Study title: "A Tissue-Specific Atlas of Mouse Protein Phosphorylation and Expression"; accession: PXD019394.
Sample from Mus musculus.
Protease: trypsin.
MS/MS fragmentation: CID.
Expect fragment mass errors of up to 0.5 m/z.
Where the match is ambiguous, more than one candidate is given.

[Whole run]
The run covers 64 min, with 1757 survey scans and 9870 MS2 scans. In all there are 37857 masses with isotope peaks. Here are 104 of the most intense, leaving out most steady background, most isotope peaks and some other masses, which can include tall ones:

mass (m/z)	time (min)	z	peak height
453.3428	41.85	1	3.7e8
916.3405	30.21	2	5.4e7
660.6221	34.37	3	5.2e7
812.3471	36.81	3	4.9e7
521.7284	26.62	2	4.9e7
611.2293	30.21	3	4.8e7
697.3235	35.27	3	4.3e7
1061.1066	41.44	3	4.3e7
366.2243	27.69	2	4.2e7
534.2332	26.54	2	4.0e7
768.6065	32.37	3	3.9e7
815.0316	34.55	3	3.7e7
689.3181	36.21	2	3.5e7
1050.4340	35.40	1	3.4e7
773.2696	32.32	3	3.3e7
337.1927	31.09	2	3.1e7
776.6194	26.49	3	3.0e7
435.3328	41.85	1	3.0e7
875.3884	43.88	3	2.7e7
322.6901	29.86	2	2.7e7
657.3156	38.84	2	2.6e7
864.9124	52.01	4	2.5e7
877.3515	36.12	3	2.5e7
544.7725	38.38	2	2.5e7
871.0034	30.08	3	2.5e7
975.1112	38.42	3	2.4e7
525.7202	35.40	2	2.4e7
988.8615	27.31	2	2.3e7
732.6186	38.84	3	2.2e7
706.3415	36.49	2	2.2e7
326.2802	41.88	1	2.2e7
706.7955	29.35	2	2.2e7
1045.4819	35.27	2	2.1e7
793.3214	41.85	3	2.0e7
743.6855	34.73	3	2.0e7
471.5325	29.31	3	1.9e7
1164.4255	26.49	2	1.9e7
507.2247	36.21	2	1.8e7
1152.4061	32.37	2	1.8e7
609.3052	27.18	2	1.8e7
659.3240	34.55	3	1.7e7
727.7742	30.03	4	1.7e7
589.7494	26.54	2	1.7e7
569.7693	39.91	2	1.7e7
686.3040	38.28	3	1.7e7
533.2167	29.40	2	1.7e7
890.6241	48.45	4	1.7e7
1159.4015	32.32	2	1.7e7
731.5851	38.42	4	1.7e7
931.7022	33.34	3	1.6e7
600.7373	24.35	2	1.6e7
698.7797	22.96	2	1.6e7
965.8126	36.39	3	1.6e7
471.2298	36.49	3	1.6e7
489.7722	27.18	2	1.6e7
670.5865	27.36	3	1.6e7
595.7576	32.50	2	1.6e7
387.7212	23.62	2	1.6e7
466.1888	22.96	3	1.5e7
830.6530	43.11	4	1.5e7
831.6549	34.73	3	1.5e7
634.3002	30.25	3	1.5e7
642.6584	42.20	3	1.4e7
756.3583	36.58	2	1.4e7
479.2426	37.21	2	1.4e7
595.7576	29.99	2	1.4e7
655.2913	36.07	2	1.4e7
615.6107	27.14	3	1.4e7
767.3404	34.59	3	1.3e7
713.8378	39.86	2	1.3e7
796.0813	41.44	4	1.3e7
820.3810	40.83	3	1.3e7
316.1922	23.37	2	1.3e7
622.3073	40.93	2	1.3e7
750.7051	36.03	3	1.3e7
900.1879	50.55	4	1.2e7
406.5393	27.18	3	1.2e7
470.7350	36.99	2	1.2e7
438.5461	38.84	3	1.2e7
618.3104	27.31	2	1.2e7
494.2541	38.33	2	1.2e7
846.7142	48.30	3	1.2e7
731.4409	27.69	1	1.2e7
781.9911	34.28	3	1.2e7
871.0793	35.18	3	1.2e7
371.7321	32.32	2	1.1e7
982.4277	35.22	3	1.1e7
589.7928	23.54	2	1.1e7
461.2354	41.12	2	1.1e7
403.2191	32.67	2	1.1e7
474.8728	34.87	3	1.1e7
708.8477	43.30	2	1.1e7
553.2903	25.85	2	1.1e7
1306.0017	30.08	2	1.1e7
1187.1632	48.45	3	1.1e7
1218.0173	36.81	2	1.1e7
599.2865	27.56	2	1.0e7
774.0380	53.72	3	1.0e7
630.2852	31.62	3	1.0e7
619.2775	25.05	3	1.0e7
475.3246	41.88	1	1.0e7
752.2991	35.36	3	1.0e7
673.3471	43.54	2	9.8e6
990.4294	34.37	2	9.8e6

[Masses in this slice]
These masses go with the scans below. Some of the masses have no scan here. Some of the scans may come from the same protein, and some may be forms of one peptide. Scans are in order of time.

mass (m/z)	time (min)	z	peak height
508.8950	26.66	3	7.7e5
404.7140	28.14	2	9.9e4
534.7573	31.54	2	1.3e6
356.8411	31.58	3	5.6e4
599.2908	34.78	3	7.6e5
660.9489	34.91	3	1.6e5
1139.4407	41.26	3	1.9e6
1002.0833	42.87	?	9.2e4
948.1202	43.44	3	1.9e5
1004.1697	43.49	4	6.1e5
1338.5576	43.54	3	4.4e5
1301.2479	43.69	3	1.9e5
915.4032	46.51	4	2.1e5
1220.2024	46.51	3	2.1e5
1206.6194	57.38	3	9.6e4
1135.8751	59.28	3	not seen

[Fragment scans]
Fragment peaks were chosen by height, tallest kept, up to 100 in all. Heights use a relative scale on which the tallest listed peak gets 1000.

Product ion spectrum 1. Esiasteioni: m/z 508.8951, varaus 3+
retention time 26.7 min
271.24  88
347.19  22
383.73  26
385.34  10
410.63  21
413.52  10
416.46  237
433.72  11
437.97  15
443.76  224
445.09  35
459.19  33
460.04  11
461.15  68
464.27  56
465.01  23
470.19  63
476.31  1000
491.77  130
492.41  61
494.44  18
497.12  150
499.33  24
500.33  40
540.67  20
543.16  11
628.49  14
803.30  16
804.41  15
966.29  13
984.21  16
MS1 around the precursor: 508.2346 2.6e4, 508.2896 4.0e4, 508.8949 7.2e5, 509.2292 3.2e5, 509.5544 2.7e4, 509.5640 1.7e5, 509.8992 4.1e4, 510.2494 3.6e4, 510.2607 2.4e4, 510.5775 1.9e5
Fragment annotation: 470.19 (y4); 347.19 (a4)
Matches:
- EGTSTPSQVPAGGT[Phospho]R 0.80
- EGTSTPS[Phospho]QVPAGGTR 0.05
The fragments leave the site open.
Protein: Sterile alpha motif domain-containing protein 11 (Samd11, Q1RNF8)

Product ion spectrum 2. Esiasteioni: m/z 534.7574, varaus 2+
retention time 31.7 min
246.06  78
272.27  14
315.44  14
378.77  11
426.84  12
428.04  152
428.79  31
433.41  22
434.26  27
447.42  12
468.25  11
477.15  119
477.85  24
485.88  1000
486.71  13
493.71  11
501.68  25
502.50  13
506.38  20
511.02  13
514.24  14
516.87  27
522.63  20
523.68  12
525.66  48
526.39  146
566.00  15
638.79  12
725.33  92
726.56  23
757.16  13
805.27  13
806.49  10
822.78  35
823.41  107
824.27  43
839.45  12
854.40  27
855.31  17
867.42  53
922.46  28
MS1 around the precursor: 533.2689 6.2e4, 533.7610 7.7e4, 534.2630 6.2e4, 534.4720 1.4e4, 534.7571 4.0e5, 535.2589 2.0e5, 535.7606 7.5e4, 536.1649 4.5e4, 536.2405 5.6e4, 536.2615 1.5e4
Fragment annotation: 246.06 (y2); 854.40 (y7); 428.04 (y7²⁺); 477.15 (y8²⁺); 823.41 (b7); 922.46 (b8); 725.33 (b7-H3PO4); 485.88 (precursor-H3PO4²⁺); 525.66 (precursor-H2O²⁺)
Matches:
- DVS[Phospho]GLRDVK 0.99
Protein: GTP-binding protein 4 (Gtpbp4, Q99ME9)

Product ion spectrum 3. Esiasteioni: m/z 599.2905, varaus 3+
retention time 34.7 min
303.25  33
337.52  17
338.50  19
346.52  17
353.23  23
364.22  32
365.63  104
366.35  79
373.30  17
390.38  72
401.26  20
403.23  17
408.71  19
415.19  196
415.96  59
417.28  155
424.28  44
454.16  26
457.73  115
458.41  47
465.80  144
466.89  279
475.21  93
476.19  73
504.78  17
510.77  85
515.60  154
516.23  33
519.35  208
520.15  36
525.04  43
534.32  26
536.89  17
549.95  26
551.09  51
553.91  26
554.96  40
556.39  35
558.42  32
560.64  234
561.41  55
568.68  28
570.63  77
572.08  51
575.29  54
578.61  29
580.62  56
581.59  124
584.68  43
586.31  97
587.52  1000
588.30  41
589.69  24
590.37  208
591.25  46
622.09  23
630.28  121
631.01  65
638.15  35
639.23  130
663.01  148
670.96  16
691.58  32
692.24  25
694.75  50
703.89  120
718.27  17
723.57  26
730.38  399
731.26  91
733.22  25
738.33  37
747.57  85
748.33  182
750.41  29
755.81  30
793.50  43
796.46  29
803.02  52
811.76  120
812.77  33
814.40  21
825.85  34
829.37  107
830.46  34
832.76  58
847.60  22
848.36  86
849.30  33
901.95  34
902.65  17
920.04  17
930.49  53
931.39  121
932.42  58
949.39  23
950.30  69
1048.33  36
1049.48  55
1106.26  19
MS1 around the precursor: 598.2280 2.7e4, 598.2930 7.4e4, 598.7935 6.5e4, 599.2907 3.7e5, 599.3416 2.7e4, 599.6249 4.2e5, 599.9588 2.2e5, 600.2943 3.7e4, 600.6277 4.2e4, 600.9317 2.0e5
Fragment annotation: 303.25 (y2); 390.38 (y3); 519.35 (y4); 590.37 (y5); 748.33 (y7); 454.16 (b4); 638.15 (b6); 848.36 (b8); 949.39 (b9); 639.23 (b13²⁺); 703.89 (b14²⁺); 747.57 (b15²⁺); 811.76 (b16²⁺); 730.38 (y7-H2O); 663.01 (y13-H2O²⁺); 554.96 (b12-H3PO4²⁺); 630.28 (b13-H2O²⁺); 475.21 (b9²⁺ or y9²⁺); 931.39 (b9-H2O or y9-NH3); 591.25 (y5 isotope); 731.26 (y7-H2O isotope); 849.30 (b8 isotope)
Matches:
- KASS[Phospho]PSPLTVGTAESQR 0.45
- KASSPS[Phospho]PLTVGTAESQR 0.35
- KAS[Phospho]SPSPLTVGTAESQR 0.15
The fragments leave the site open.
Protein: mRNA-decapping enzyme 1A (Dcp1a, Q91YD3)

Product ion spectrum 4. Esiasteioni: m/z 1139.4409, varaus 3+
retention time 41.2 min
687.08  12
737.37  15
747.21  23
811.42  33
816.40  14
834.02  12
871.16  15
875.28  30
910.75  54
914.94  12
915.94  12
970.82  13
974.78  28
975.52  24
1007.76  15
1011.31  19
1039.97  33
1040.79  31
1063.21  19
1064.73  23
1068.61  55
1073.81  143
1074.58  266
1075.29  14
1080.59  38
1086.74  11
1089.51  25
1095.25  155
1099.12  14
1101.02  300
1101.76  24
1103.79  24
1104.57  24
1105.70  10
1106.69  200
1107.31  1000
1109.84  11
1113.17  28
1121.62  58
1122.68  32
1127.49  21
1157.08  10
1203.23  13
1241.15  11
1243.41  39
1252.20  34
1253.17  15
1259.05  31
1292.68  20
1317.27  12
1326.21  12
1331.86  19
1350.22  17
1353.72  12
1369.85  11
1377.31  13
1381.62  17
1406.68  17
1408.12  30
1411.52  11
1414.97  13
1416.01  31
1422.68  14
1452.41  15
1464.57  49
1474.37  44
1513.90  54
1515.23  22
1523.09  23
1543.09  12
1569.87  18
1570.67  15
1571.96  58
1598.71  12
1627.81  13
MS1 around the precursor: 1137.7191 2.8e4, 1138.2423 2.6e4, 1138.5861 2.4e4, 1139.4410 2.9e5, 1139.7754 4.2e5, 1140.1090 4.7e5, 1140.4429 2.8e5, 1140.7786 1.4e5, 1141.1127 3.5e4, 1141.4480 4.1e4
Fragment annotation: 1121.62 (y11); 910.75 (y17²⁺); 1252.20 (y22²⁺); 1095.25 (y20-H2O²⁺); 1106.69 (precursor-H3PO4³⁺); 1122.68 (y11 isotope)
Matches:
- AESSDS[Phospho]GAES[Phospho]EEEEAQEELKGAEQSGSDDKK 0.40
- AES[Phospho]SDSGAES[Phospho]EEEEAQEELKGAEQSGSDDKK 0.15
- AESS[Phospho]DSGAES[Phospho]EEEEAQEELKGAEQSGSDDKK 0.15
The fragments leave the site open.
Protein: Acyl-CoA-binding domain-containing protein 5 (Acbd5, Q5XG73), if the peptide is right

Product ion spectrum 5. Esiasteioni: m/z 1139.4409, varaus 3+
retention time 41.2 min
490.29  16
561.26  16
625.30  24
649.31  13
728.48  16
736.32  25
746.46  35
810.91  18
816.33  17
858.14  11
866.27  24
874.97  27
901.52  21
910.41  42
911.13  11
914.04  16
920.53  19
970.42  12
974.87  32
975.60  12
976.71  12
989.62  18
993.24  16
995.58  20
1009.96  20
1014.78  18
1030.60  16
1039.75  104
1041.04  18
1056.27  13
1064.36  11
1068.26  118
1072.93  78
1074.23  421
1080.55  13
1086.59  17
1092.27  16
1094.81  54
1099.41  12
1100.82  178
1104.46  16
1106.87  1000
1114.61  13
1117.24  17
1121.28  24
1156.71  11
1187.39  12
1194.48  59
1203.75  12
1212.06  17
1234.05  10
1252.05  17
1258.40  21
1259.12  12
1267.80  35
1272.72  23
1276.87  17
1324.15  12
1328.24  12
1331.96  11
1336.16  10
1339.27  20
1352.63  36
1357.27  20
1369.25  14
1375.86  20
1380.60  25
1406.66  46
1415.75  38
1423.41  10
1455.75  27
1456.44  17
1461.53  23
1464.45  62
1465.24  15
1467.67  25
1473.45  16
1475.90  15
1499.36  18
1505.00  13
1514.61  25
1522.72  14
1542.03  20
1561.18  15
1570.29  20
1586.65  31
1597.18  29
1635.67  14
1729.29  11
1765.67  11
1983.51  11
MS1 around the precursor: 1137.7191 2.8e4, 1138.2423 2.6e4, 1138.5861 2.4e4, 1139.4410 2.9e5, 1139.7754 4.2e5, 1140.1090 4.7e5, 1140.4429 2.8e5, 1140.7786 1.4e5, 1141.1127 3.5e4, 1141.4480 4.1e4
Fragment annotation: 736.32 (y7); 625.30 (y12²⁺); 746.46 (y14²⁺); 874.97 (y16²⁺); 910.41 (y17²⁺); 974.87 (y18²⁺); 1039.75 (y19²⁺); 1380.60 (y25²⁺); 1072.93 (y29³⁺); 1339.27 (b12); 901.52 (y17-H2O²⁺); 1586.65 (b30-H3PO4²⁺); 1106.87 (precursor-H3PO4³⁺)
Matches:
- AESSDS[Phospho]GAES[Phospho]EEEEAQEELKGAEQSGSDDKK 0.60
- AES[Phospho]SDSGAES[Phospho]EEEEAQEELKGAEQSGSDDKK 0.20
- AESS[Phospho]DSGAES[Phospho]EEEEAQEELKGAEQSGSDDKK 0.15
The fragments leave the site open.
Protein: Acyl-CoA-binding domain-containing protein 5 (Acbd5, Q5XG73)

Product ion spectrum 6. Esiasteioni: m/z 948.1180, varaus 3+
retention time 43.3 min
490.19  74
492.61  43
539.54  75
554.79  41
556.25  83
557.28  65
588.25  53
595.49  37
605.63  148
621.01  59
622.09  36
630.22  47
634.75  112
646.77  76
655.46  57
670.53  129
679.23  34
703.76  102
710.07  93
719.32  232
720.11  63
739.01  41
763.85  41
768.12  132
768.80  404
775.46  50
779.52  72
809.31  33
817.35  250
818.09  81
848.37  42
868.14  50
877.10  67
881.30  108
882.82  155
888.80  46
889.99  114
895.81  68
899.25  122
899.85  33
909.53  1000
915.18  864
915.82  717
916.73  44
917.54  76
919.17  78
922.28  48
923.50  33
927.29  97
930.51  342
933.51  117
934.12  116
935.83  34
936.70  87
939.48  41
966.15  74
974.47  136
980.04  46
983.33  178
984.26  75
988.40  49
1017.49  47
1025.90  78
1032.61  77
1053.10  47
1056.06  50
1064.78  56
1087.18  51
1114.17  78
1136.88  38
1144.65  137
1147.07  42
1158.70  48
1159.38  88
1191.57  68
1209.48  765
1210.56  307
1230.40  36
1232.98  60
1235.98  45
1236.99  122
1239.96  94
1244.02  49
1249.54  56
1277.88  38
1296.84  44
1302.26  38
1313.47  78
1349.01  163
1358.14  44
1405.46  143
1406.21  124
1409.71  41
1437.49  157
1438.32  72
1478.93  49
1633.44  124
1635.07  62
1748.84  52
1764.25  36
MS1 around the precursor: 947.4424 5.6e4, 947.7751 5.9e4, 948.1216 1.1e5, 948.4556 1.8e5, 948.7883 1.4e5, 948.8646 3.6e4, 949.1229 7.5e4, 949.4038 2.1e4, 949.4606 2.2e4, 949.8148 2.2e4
Fragment annotation: 556.25 (y5); 983.33 (y10); 1209.48 (y12); 605.63 (y12²⁺); 1405.46 (y14); 703.76 (y14²⁺); 966.15 (b7); 1437.49 (b12); 719.32 (b12²⁺); 1633.44 (b14); 817.35 (b14²⁺); 930.51 (b16²⁺); 1349.01 (b25²⁺); 899.25 (b25³⁺); 1230.40 (y24-H3PO4²⁺); 634.75 (b11-H3PO4²⁺); 670.53 (b12-H3PO4²⁺); 768.80 (b14-H3PO4²⁺); 881.30 (b16-H3PO4²⁺); 1239.96 (b23-H2O²⁺); 915.18 (precursor-H3PO4³⁺); 984.26 (y10 isotope); 1210.56 (y12 isotope); 1438.32 (b12 isotope)
Matches:
- RKTVS[Phospho]FS[Phospho]AAEEAPVPEPSTAAPLQAK 0.55
- RKT[Phospho]VSFS[Phospho]AAEEAPVPEPSTAAPLQAK 0.30
- RKT[Phospho]VS[Phospho]FSAAEEAPVPEPSTAAPLQAK 0.10
The fragments leave the site open.
Protein: Histone-lysine N-methyltransferase SETD1A (Setd1a, E9PYH6)

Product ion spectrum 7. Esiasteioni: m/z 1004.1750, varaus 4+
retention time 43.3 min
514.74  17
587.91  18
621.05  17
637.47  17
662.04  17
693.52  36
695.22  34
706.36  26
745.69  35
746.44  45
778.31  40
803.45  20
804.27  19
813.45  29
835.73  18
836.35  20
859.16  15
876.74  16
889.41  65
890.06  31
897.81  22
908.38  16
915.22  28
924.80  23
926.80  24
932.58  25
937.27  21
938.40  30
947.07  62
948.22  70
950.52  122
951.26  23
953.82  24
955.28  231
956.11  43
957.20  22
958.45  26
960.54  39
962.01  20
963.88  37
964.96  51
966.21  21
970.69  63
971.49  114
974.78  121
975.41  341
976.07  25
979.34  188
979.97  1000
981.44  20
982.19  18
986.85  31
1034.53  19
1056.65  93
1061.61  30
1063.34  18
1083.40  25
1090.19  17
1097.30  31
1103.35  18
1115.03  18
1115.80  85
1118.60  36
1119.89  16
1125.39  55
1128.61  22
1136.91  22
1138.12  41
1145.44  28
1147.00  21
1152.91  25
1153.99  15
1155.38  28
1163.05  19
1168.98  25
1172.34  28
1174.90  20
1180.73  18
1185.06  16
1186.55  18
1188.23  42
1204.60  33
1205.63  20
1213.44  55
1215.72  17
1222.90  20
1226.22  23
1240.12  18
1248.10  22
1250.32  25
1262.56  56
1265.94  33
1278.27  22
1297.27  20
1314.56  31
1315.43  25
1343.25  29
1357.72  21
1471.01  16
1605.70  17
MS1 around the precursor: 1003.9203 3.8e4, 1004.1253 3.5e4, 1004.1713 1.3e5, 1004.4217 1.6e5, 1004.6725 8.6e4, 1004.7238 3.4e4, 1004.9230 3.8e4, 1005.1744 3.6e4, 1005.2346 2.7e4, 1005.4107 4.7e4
Fragment annotation: 706.36 (y6); 1145.44 (y20²⁺); 1314.56 (y23²⁺); 1056.65 (b10); 813.45 (b16-H3PO4²⁺); 979.34 (precursor-H3PO4⁴⁺)
Matches:
- LPSSTDKEVVDTLS[Phospho]NGS[Phospho]ETDGDDTPRDISDMTPDSR picked at isotope +1 0.30
- LPSSTDKEVVDTLS[Phospho]N[Deamidated]GS[Phospho]ETDGDDTPRDISDMTPDSR 0.15
- LPSSTDKEVVDTLS[Phospho]NGSET[Phospho]DGDDTPRDISDMTPDSR picked at isotope +1 0.10
- LPS[Phospho]STDKEVVDTLSNGS[Phospho]ETDGDDTPRDISDMTPDSR picked at isotope +1 0.05
Protein: Trafficking protein particle complex subunit 12 (Trappc12, Q8K2L8), if the peptide is right

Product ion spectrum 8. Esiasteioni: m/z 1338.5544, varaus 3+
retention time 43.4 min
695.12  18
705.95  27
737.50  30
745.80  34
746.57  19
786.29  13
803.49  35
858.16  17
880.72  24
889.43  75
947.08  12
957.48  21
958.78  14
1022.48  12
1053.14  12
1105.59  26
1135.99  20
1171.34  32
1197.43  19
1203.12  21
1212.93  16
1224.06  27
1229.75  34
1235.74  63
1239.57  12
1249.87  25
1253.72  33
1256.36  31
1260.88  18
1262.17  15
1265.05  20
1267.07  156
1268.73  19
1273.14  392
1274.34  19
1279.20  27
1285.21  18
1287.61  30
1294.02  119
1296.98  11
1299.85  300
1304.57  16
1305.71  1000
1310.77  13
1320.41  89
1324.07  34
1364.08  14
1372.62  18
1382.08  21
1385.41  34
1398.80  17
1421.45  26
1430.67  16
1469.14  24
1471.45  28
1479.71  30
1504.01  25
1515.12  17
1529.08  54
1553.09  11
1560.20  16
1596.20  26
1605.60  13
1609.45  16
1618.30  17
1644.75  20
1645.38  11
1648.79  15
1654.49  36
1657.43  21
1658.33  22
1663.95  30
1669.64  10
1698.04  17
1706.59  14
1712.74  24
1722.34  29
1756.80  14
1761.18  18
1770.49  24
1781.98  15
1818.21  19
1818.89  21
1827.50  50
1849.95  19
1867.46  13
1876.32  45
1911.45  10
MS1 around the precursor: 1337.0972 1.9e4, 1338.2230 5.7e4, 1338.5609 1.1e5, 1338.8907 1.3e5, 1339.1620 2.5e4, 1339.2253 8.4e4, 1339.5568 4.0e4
Fragment annotation: 745.80 (y13²⁺); 889.43 (y16²⁺); 1421.45 (y25²⁺); 957.48 (b9); 1654.49 (b30²⁺); 1818.89 (b33²⁺); 1876.32 (b34²⁺); 1504.01 (b28-H3PO4²⁺); 1827.50 (b34-H3PO4²⁺); 1305.71 (precursor-H3PO4³⁺)
Matches:
- LPSSTDKEVVDT[Phospho]LS[Phospho]NGSETDGDDTPRDISDMTPDSR picked at isotope +1 0.50
- LPSSTDKEVVDTLSNGS[Phospho]ET[Phospho]DGDDTPRDISDMTPDSR picked at isotope +1 0.15
- LPSSTDKEVVDTLS[Phospho]NGS[Phospho]ETDGDDTPRDISDMTPDSR picked at isotope +1 0.10
- LPSSTDKEVVDTLS[Phospho]NGSET[Phospho]DGDDTPRDISDMTPDSR picked at isotope +1 0.05
The fragments leave the site open.
Protein: Trafficking protein particle complex subunit 12 (Trappc12, Q8K2L8)

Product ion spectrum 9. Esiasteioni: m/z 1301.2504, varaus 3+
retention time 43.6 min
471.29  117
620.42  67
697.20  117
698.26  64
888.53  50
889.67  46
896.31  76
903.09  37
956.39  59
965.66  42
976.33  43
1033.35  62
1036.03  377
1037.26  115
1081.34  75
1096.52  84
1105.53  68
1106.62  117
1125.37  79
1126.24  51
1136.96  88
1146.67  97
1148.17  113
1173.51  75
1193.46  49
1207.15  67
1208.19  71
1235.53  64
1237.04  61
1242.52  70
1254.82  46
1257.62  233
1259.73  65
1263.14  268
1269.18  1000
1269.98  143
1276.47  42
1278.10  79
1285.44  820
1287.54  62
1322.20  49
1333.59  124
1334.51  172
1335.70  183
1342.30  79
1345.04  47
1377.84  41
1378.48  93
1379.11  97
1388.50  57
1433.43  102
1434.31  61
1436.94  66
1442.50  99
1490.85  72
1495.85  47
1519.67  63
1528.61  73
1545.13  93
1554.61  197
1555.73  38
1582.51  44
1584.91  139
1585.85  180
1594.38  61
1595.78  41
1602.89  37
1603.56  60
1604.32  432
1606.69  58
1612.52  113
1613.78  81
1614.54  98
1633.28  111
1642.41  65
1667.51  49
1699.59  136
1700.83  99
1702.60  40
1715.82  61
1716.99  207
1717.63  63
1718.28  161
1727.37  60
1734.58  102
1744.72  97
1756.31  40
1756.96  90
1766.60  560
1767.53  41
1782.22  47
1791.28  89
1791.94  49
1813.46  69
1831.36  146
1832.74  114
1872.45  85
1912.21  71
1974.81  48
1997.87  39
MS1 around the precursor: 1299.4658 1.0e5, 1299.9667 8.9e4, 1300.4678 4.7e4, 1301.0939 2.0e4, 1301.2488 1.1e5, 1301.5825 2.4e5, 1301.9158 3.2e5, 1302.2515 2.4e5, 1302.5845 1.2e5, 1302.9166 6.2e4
Fragment annotation: 471.29 (y4); 697.20 (y6); 1125.37 (y10); 1285.44 (y11); 1612.52 (y14); 1872.45 (y16); 1036.03 (y18²⁺); 1699.59 (y31²⁺); 976.33 (b8); 1033.35 (b9); 1148.17 (b10); 1334.51 (b12); 1433.43 (b13); 1096.52 (b21-H3PO4²⁺); 1554.61 (b29-H3PO4²⁺); 1716.99 (b32-H3PO4²⁺); 1136.96 (b21-NH3²⁺ or b21-H2O²⁺); 1333.59 (y24-NH3²⁺ or y24-H2O²⁺); 1545.13 (b28-NH3²⁺ or b28-H2O²⁺); 1756.96 (b32-H2O²⁺ or b32-NH3²⁺); 698.26 (y6 isotope); 1126.24 (y10 isotope); 1434.31 (b13 isotope)
Matches:
- S[Phospho]HSLDDLQGDADVGKNVPTEMPETC[Carbamidomethyl]SQNVPEVPQK 0.65
- SHS[Phospho]LDDLQGDADVGKNVPTEMPETC[Carbamidomethyl]SQNVPEVPQK 0.30
The fragments leave the site open.
Protein: SAM and SH3 domain-containing protein 1 (Sash1, P59808)

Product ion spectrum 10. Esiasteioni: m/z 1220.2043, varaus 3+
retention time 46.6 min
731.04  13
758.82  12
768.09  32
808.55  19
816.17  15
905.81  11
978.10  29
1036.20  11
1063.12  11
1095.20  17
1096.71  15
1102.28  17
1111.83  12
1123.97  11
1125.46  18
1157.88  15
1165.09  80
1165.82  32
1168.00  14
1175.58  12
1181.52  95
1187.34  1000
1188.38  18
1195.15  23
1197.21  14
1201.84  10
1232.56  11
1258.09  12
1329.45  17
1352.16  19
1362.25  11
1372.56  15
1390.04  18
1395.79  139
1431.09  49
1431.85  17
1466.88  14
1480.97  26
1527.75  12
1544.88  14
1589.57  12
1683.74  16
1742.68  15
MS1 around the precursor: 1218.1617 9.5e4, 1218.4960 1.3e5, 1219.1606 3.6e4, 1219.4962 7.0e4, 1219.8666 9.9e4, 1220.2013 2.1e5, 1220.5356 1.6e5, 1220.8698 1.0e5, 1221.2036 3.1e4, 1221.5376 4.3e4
Fragment annotation: 768.09 (y14²⁺); 978.10 (y18²⁺); 1165.09 (y22²⁺); 1395.79 (y27²⁺); 1431.09 (y28²⁺); 1480.97 (y29²⁺); 1187.34 (precursor-H3PO4³⁺)
Matches:
- SVS[Phospho]KESVASMGADSGDDFASDGSSSREDLSSQLLR picked at isotope +1 0.40
- S[Phospho]VSKESVASMGADSGDDFASDGSSSREDLSSQLLR picked at isotope +1 0.30
- SVSKES[Phospho]VASMGADSGDDFASDGSSSREDLSSQLLR picked at isotope +1 0.15
The fragments leave the site open.
Protein: Golgin subfamily A member 1 (Golga1, Q9CW79)

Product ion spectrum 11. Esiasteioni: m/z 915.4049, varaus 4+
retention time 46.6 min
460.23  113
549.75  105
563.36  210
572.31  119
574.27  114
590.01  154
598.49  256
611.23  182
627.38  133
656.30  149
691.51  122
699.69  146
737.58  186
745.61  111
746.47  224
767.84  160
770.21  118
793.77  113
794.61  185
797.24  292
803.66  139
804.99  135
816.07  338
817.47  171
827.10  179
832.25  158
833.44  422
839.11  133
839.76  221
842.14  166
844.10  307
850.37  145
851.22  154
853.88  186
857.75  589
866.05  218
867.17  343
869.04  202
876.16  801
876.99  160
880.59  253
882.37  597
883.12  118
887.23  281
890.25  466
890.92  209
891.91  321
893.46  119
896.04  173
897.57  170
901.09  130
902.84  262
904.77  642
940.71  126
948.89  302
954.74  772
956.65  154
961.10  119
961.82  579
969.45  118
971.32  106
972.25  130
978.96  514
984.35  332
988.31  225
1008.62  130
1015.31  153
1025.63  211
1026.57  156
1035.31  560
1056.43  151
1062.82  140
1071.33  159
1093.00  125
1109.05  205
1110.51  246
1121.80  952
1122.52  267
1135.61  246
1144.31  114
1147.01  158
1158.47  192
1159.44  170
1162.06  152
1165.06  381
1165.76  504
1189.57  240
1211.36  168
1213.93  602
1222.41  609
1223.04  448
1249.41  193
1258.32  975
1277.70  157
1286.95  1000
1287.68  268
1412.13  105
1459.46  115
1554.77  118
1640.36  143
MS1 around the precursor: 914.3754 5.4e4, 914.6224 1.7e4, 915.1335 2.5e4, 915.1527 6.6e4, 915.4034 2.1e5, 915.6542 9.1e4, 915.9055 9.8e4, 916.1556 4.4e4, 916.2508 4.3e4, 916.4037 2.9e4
Fragment annotation: 869.04 (y16²⁺); 904.77 (y17²⁺); 1035.31 (y19²⁺); 1093.00 (y20²⁺); 1121.80 (y21²⁺); 1165.06 (y22²⁺); 1222.41 (y23²⁺); 1258.32 (y24²⁺); 1286.95 (y25²⁺); 954.74 (y28³⁺); 611.23 (b5); 797.24 (b7); 572.31 (b11²⁺); 737.58 (b15²⁺); 961.82 (b19²⁺); 850.37 (b8-H2O); 890.92 (precursor-H3PO4⁴⁺)
Matches:
- SVS[Phospho]KESVASMGADSGDDFASDGSSSREDLSSQLLR picked at isotope +1 0.45
- S[Phospho]VSKESVASMGADSGDDFASDGSSSREDLSSQLLR picked at isotope +1 0.30
- SVSKES[Phospho]VASMGADSGDDFASDGSSSREDLSSQLLR picked at isotope +1 0.20
The fragments leave the site open.
Protein: Golgin subfamily A member 1 (Golga1, Q9CW79)

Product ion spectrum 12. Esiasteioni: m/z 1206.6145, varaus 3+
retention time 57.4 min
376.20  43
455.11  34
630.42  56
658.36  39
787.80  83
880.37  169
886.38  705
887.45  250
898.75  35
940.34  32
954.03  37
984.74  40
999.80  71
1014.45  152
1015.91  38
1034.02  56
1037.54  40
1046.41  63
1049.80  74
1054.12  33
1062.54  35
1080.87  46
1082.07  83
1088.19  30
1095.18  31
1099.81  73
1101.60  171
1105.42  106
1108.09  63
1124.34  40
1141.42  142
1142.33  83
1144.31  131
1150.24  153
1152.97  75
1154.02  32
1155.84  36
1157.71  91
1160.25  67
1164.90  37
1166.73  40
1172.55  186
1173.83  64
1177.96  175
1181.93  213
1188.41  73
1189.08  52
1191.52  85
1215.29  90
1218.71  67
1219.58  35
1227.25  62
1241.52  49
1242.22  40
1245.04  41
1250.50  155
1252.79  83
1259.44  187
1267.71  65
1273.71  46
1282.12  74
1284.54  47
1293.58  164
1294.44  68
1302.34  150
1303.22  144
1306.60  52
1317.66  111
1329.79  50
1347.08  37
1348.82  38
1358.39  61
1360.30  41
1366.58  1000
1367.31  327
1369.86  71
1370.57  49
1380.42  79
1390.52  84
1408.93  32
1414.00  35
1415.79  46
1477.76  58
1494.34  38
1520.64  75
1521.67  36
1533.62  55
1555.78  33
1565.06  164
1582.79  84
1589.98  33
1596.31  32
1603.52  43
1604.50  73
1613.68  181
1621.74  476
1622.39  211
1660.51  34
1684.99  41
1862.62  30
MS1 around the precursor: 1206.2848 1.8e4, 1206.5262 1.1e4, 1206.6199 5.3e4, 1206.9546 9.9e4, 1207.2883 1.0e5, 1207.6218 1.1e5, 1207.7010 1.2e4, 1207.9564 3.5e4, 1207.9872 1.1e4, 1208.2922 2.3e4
Fragment annotation: 376.20 (y3); 886.38 (y8); 1014.45 (y9); 1101.60 (y10); 1172.55 (y11); 1390.52 (y13); 1477.76 (y14); 1621.74 (y16); 1533.62 (y30²⁺); 1660.51 (y32²⁺); 455.11 (b4); 880.37 (b8); 1218.71 (b12); 1150.24 (b23²⁺); 1259.44 (b25²⁺); 1302.34 (b26²⁺); 1366.58 (b27²⁺); 1565.06 (b31²⁺); 1191.52 (y23-H2O²⁺); 1293.58 (b26-H2O²⁺); 1105.42 (b11 or b22-H2O²⁺); 1141.42 (b23-H2O²⁺ or b23-NH3²⁺); 1250.50 (b25-NH3²⁺ or b25-H2O²⁺); 887.45 (y8 isotope); 1219.58 (b12 isotope)
Matches:
- LGQRPLSQPAGISTNPFMTGSSAFASKPPTTNPFL 0.99
Protein: Arf-GAP domain and FG repeat-containing protein 2 (Agfg2, Q80WC7)

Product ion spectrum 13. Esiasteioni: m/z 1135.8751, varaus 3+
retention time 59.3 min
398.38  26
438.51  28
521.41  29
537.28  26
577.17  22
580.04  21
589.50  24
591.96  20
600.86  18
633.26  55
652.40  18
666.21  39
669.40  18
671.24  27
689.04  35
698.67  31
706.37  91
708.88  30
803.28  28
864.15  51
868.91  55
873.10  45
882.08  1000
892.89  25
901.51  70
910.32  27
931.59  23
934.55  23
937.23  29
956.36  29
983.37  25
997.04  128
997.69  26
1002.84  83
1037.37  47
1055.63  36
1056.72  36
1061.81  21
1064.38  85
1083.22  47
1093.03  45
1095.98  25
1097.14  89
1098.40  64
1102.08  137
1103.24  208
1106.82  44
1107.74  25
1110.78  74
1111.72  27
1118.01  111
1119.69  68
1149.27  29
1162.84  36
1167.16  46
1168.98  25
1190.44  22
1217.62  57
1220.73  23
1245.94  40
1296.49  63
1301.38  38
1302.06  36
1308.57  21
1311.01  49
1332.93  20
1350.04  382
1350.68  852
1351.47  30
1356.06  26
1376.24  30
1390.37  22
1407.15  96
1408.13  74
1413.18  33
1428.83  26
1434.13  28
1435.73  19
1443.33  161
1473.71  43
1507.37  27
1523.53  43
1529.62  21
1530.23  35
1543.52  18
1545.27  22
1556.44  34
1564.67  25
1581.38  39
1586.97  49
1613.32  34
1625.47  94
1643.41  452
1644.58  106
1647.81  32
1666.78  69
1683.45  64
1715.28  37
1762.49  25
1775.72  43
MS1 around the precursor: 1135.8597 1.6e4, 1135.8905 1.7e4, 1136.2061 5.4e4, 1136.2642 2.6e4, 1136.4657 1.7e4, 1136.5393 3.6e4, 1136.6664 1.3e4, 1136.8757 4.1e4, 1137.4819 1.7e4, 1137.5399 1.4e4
Fragment annotation: 1055.63 (y9); 1056.72 (y19²⁺); 1350.68 (y24²⁺); 1443.33 (y26²⁺); 706.37 (b6); 803.28 (b7)
Matches:
- C[Carbamidomethyl]C[Carbamidomethyl]AEANPPAC[Carbamidomethyl]YGTVLAEFQ[Deamidated]PLVEEPKNLVK 0.60
Protein: Albumin (Alb, P07724), if the peptide is right

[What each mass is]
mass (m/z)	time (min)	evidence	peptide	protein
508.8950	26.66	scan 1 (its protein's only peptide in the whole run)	EGTSTPSQVPAGGT[Phospho]R (site uncertain)	Samd11 (rests on one peptide)
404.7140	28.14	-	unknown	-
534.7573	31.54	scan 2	DVS[Phospho]GLRDVK	Gtpbp4
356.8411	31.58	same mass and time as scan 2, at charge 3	DVS[Phospho]GLRDVK	Gtpbp4
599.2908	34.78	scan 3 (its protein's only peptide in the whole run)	KASS[Phospho]PSPLTVGTAESQR (site uncertain)	Dcp1a (rests on one peptide)
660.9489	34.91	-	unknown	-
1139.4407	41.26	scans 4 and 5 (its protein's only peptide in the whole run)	AESSDS[Phospho]GAES[Phospho]EEEEAQEELKGAEQSGSDDKK (site uncertain)	Acbd5 (rests on one peptide)
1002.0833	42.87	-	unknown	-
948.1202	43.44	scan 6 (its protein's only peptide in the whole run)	RKTVS[Phospho]FS[Phospho]AAEEAPVPEPSTAAPLQAK (site uncertain)	Setd1a (rests on one peptide)
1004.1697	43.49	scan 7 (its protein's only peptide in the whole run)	LPSSTDKEVVDTLS[Phospho]NGS[Phospho]ETDGDDTPRDISDMTPDSR picked at isotope +1 (only a guess)	Trappc12, if the peptide is right (rests on one peptide)
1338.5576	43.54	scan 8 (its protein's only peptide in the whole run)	LPSSTDKEVVDT[Phospho]LS[Phospho]NGSETDGDDTPRDISDMTPDSR picked at isotope +1 (site uncertain)	Trappc12 (rests on one peptide)
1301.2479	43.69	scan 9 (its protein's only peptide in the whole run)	S[Phospho]HSLDDLQGDADVGKNVPTEMPETC[Carbamidomethyl]SQNVPEVPQK (site uncertain)	Sash1 (rests on one peptide)
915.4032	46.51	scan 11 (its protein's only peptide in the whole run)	SVS[Phospho]KESVASMGADSGDDFASDGSSSREDLSSQLLR picked at isotope +1 (site uncertain)	Golga1 (rests on one peptide)
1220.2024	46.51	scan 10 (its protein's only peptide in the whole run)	SVS[Phospho]KESVASMGADSGDDFASDGSSSREDLSSQLLR picked at isotope +1 (site uncertain)	Golga1 (rests on one peptide)
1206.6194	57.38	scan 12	LGQRPLSQPAGISTNPFMTGSSAFASKPPTTNPFL	Agfg2
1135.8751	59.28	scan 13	C[Carbamidomethyl]C[Carbamidomethyl]AEANPPAC[Carbamidomethyl]YGTVLAEFQ[Deamidated]PLVEEPKNLVK (uncertain)	Alb, if the peptide is right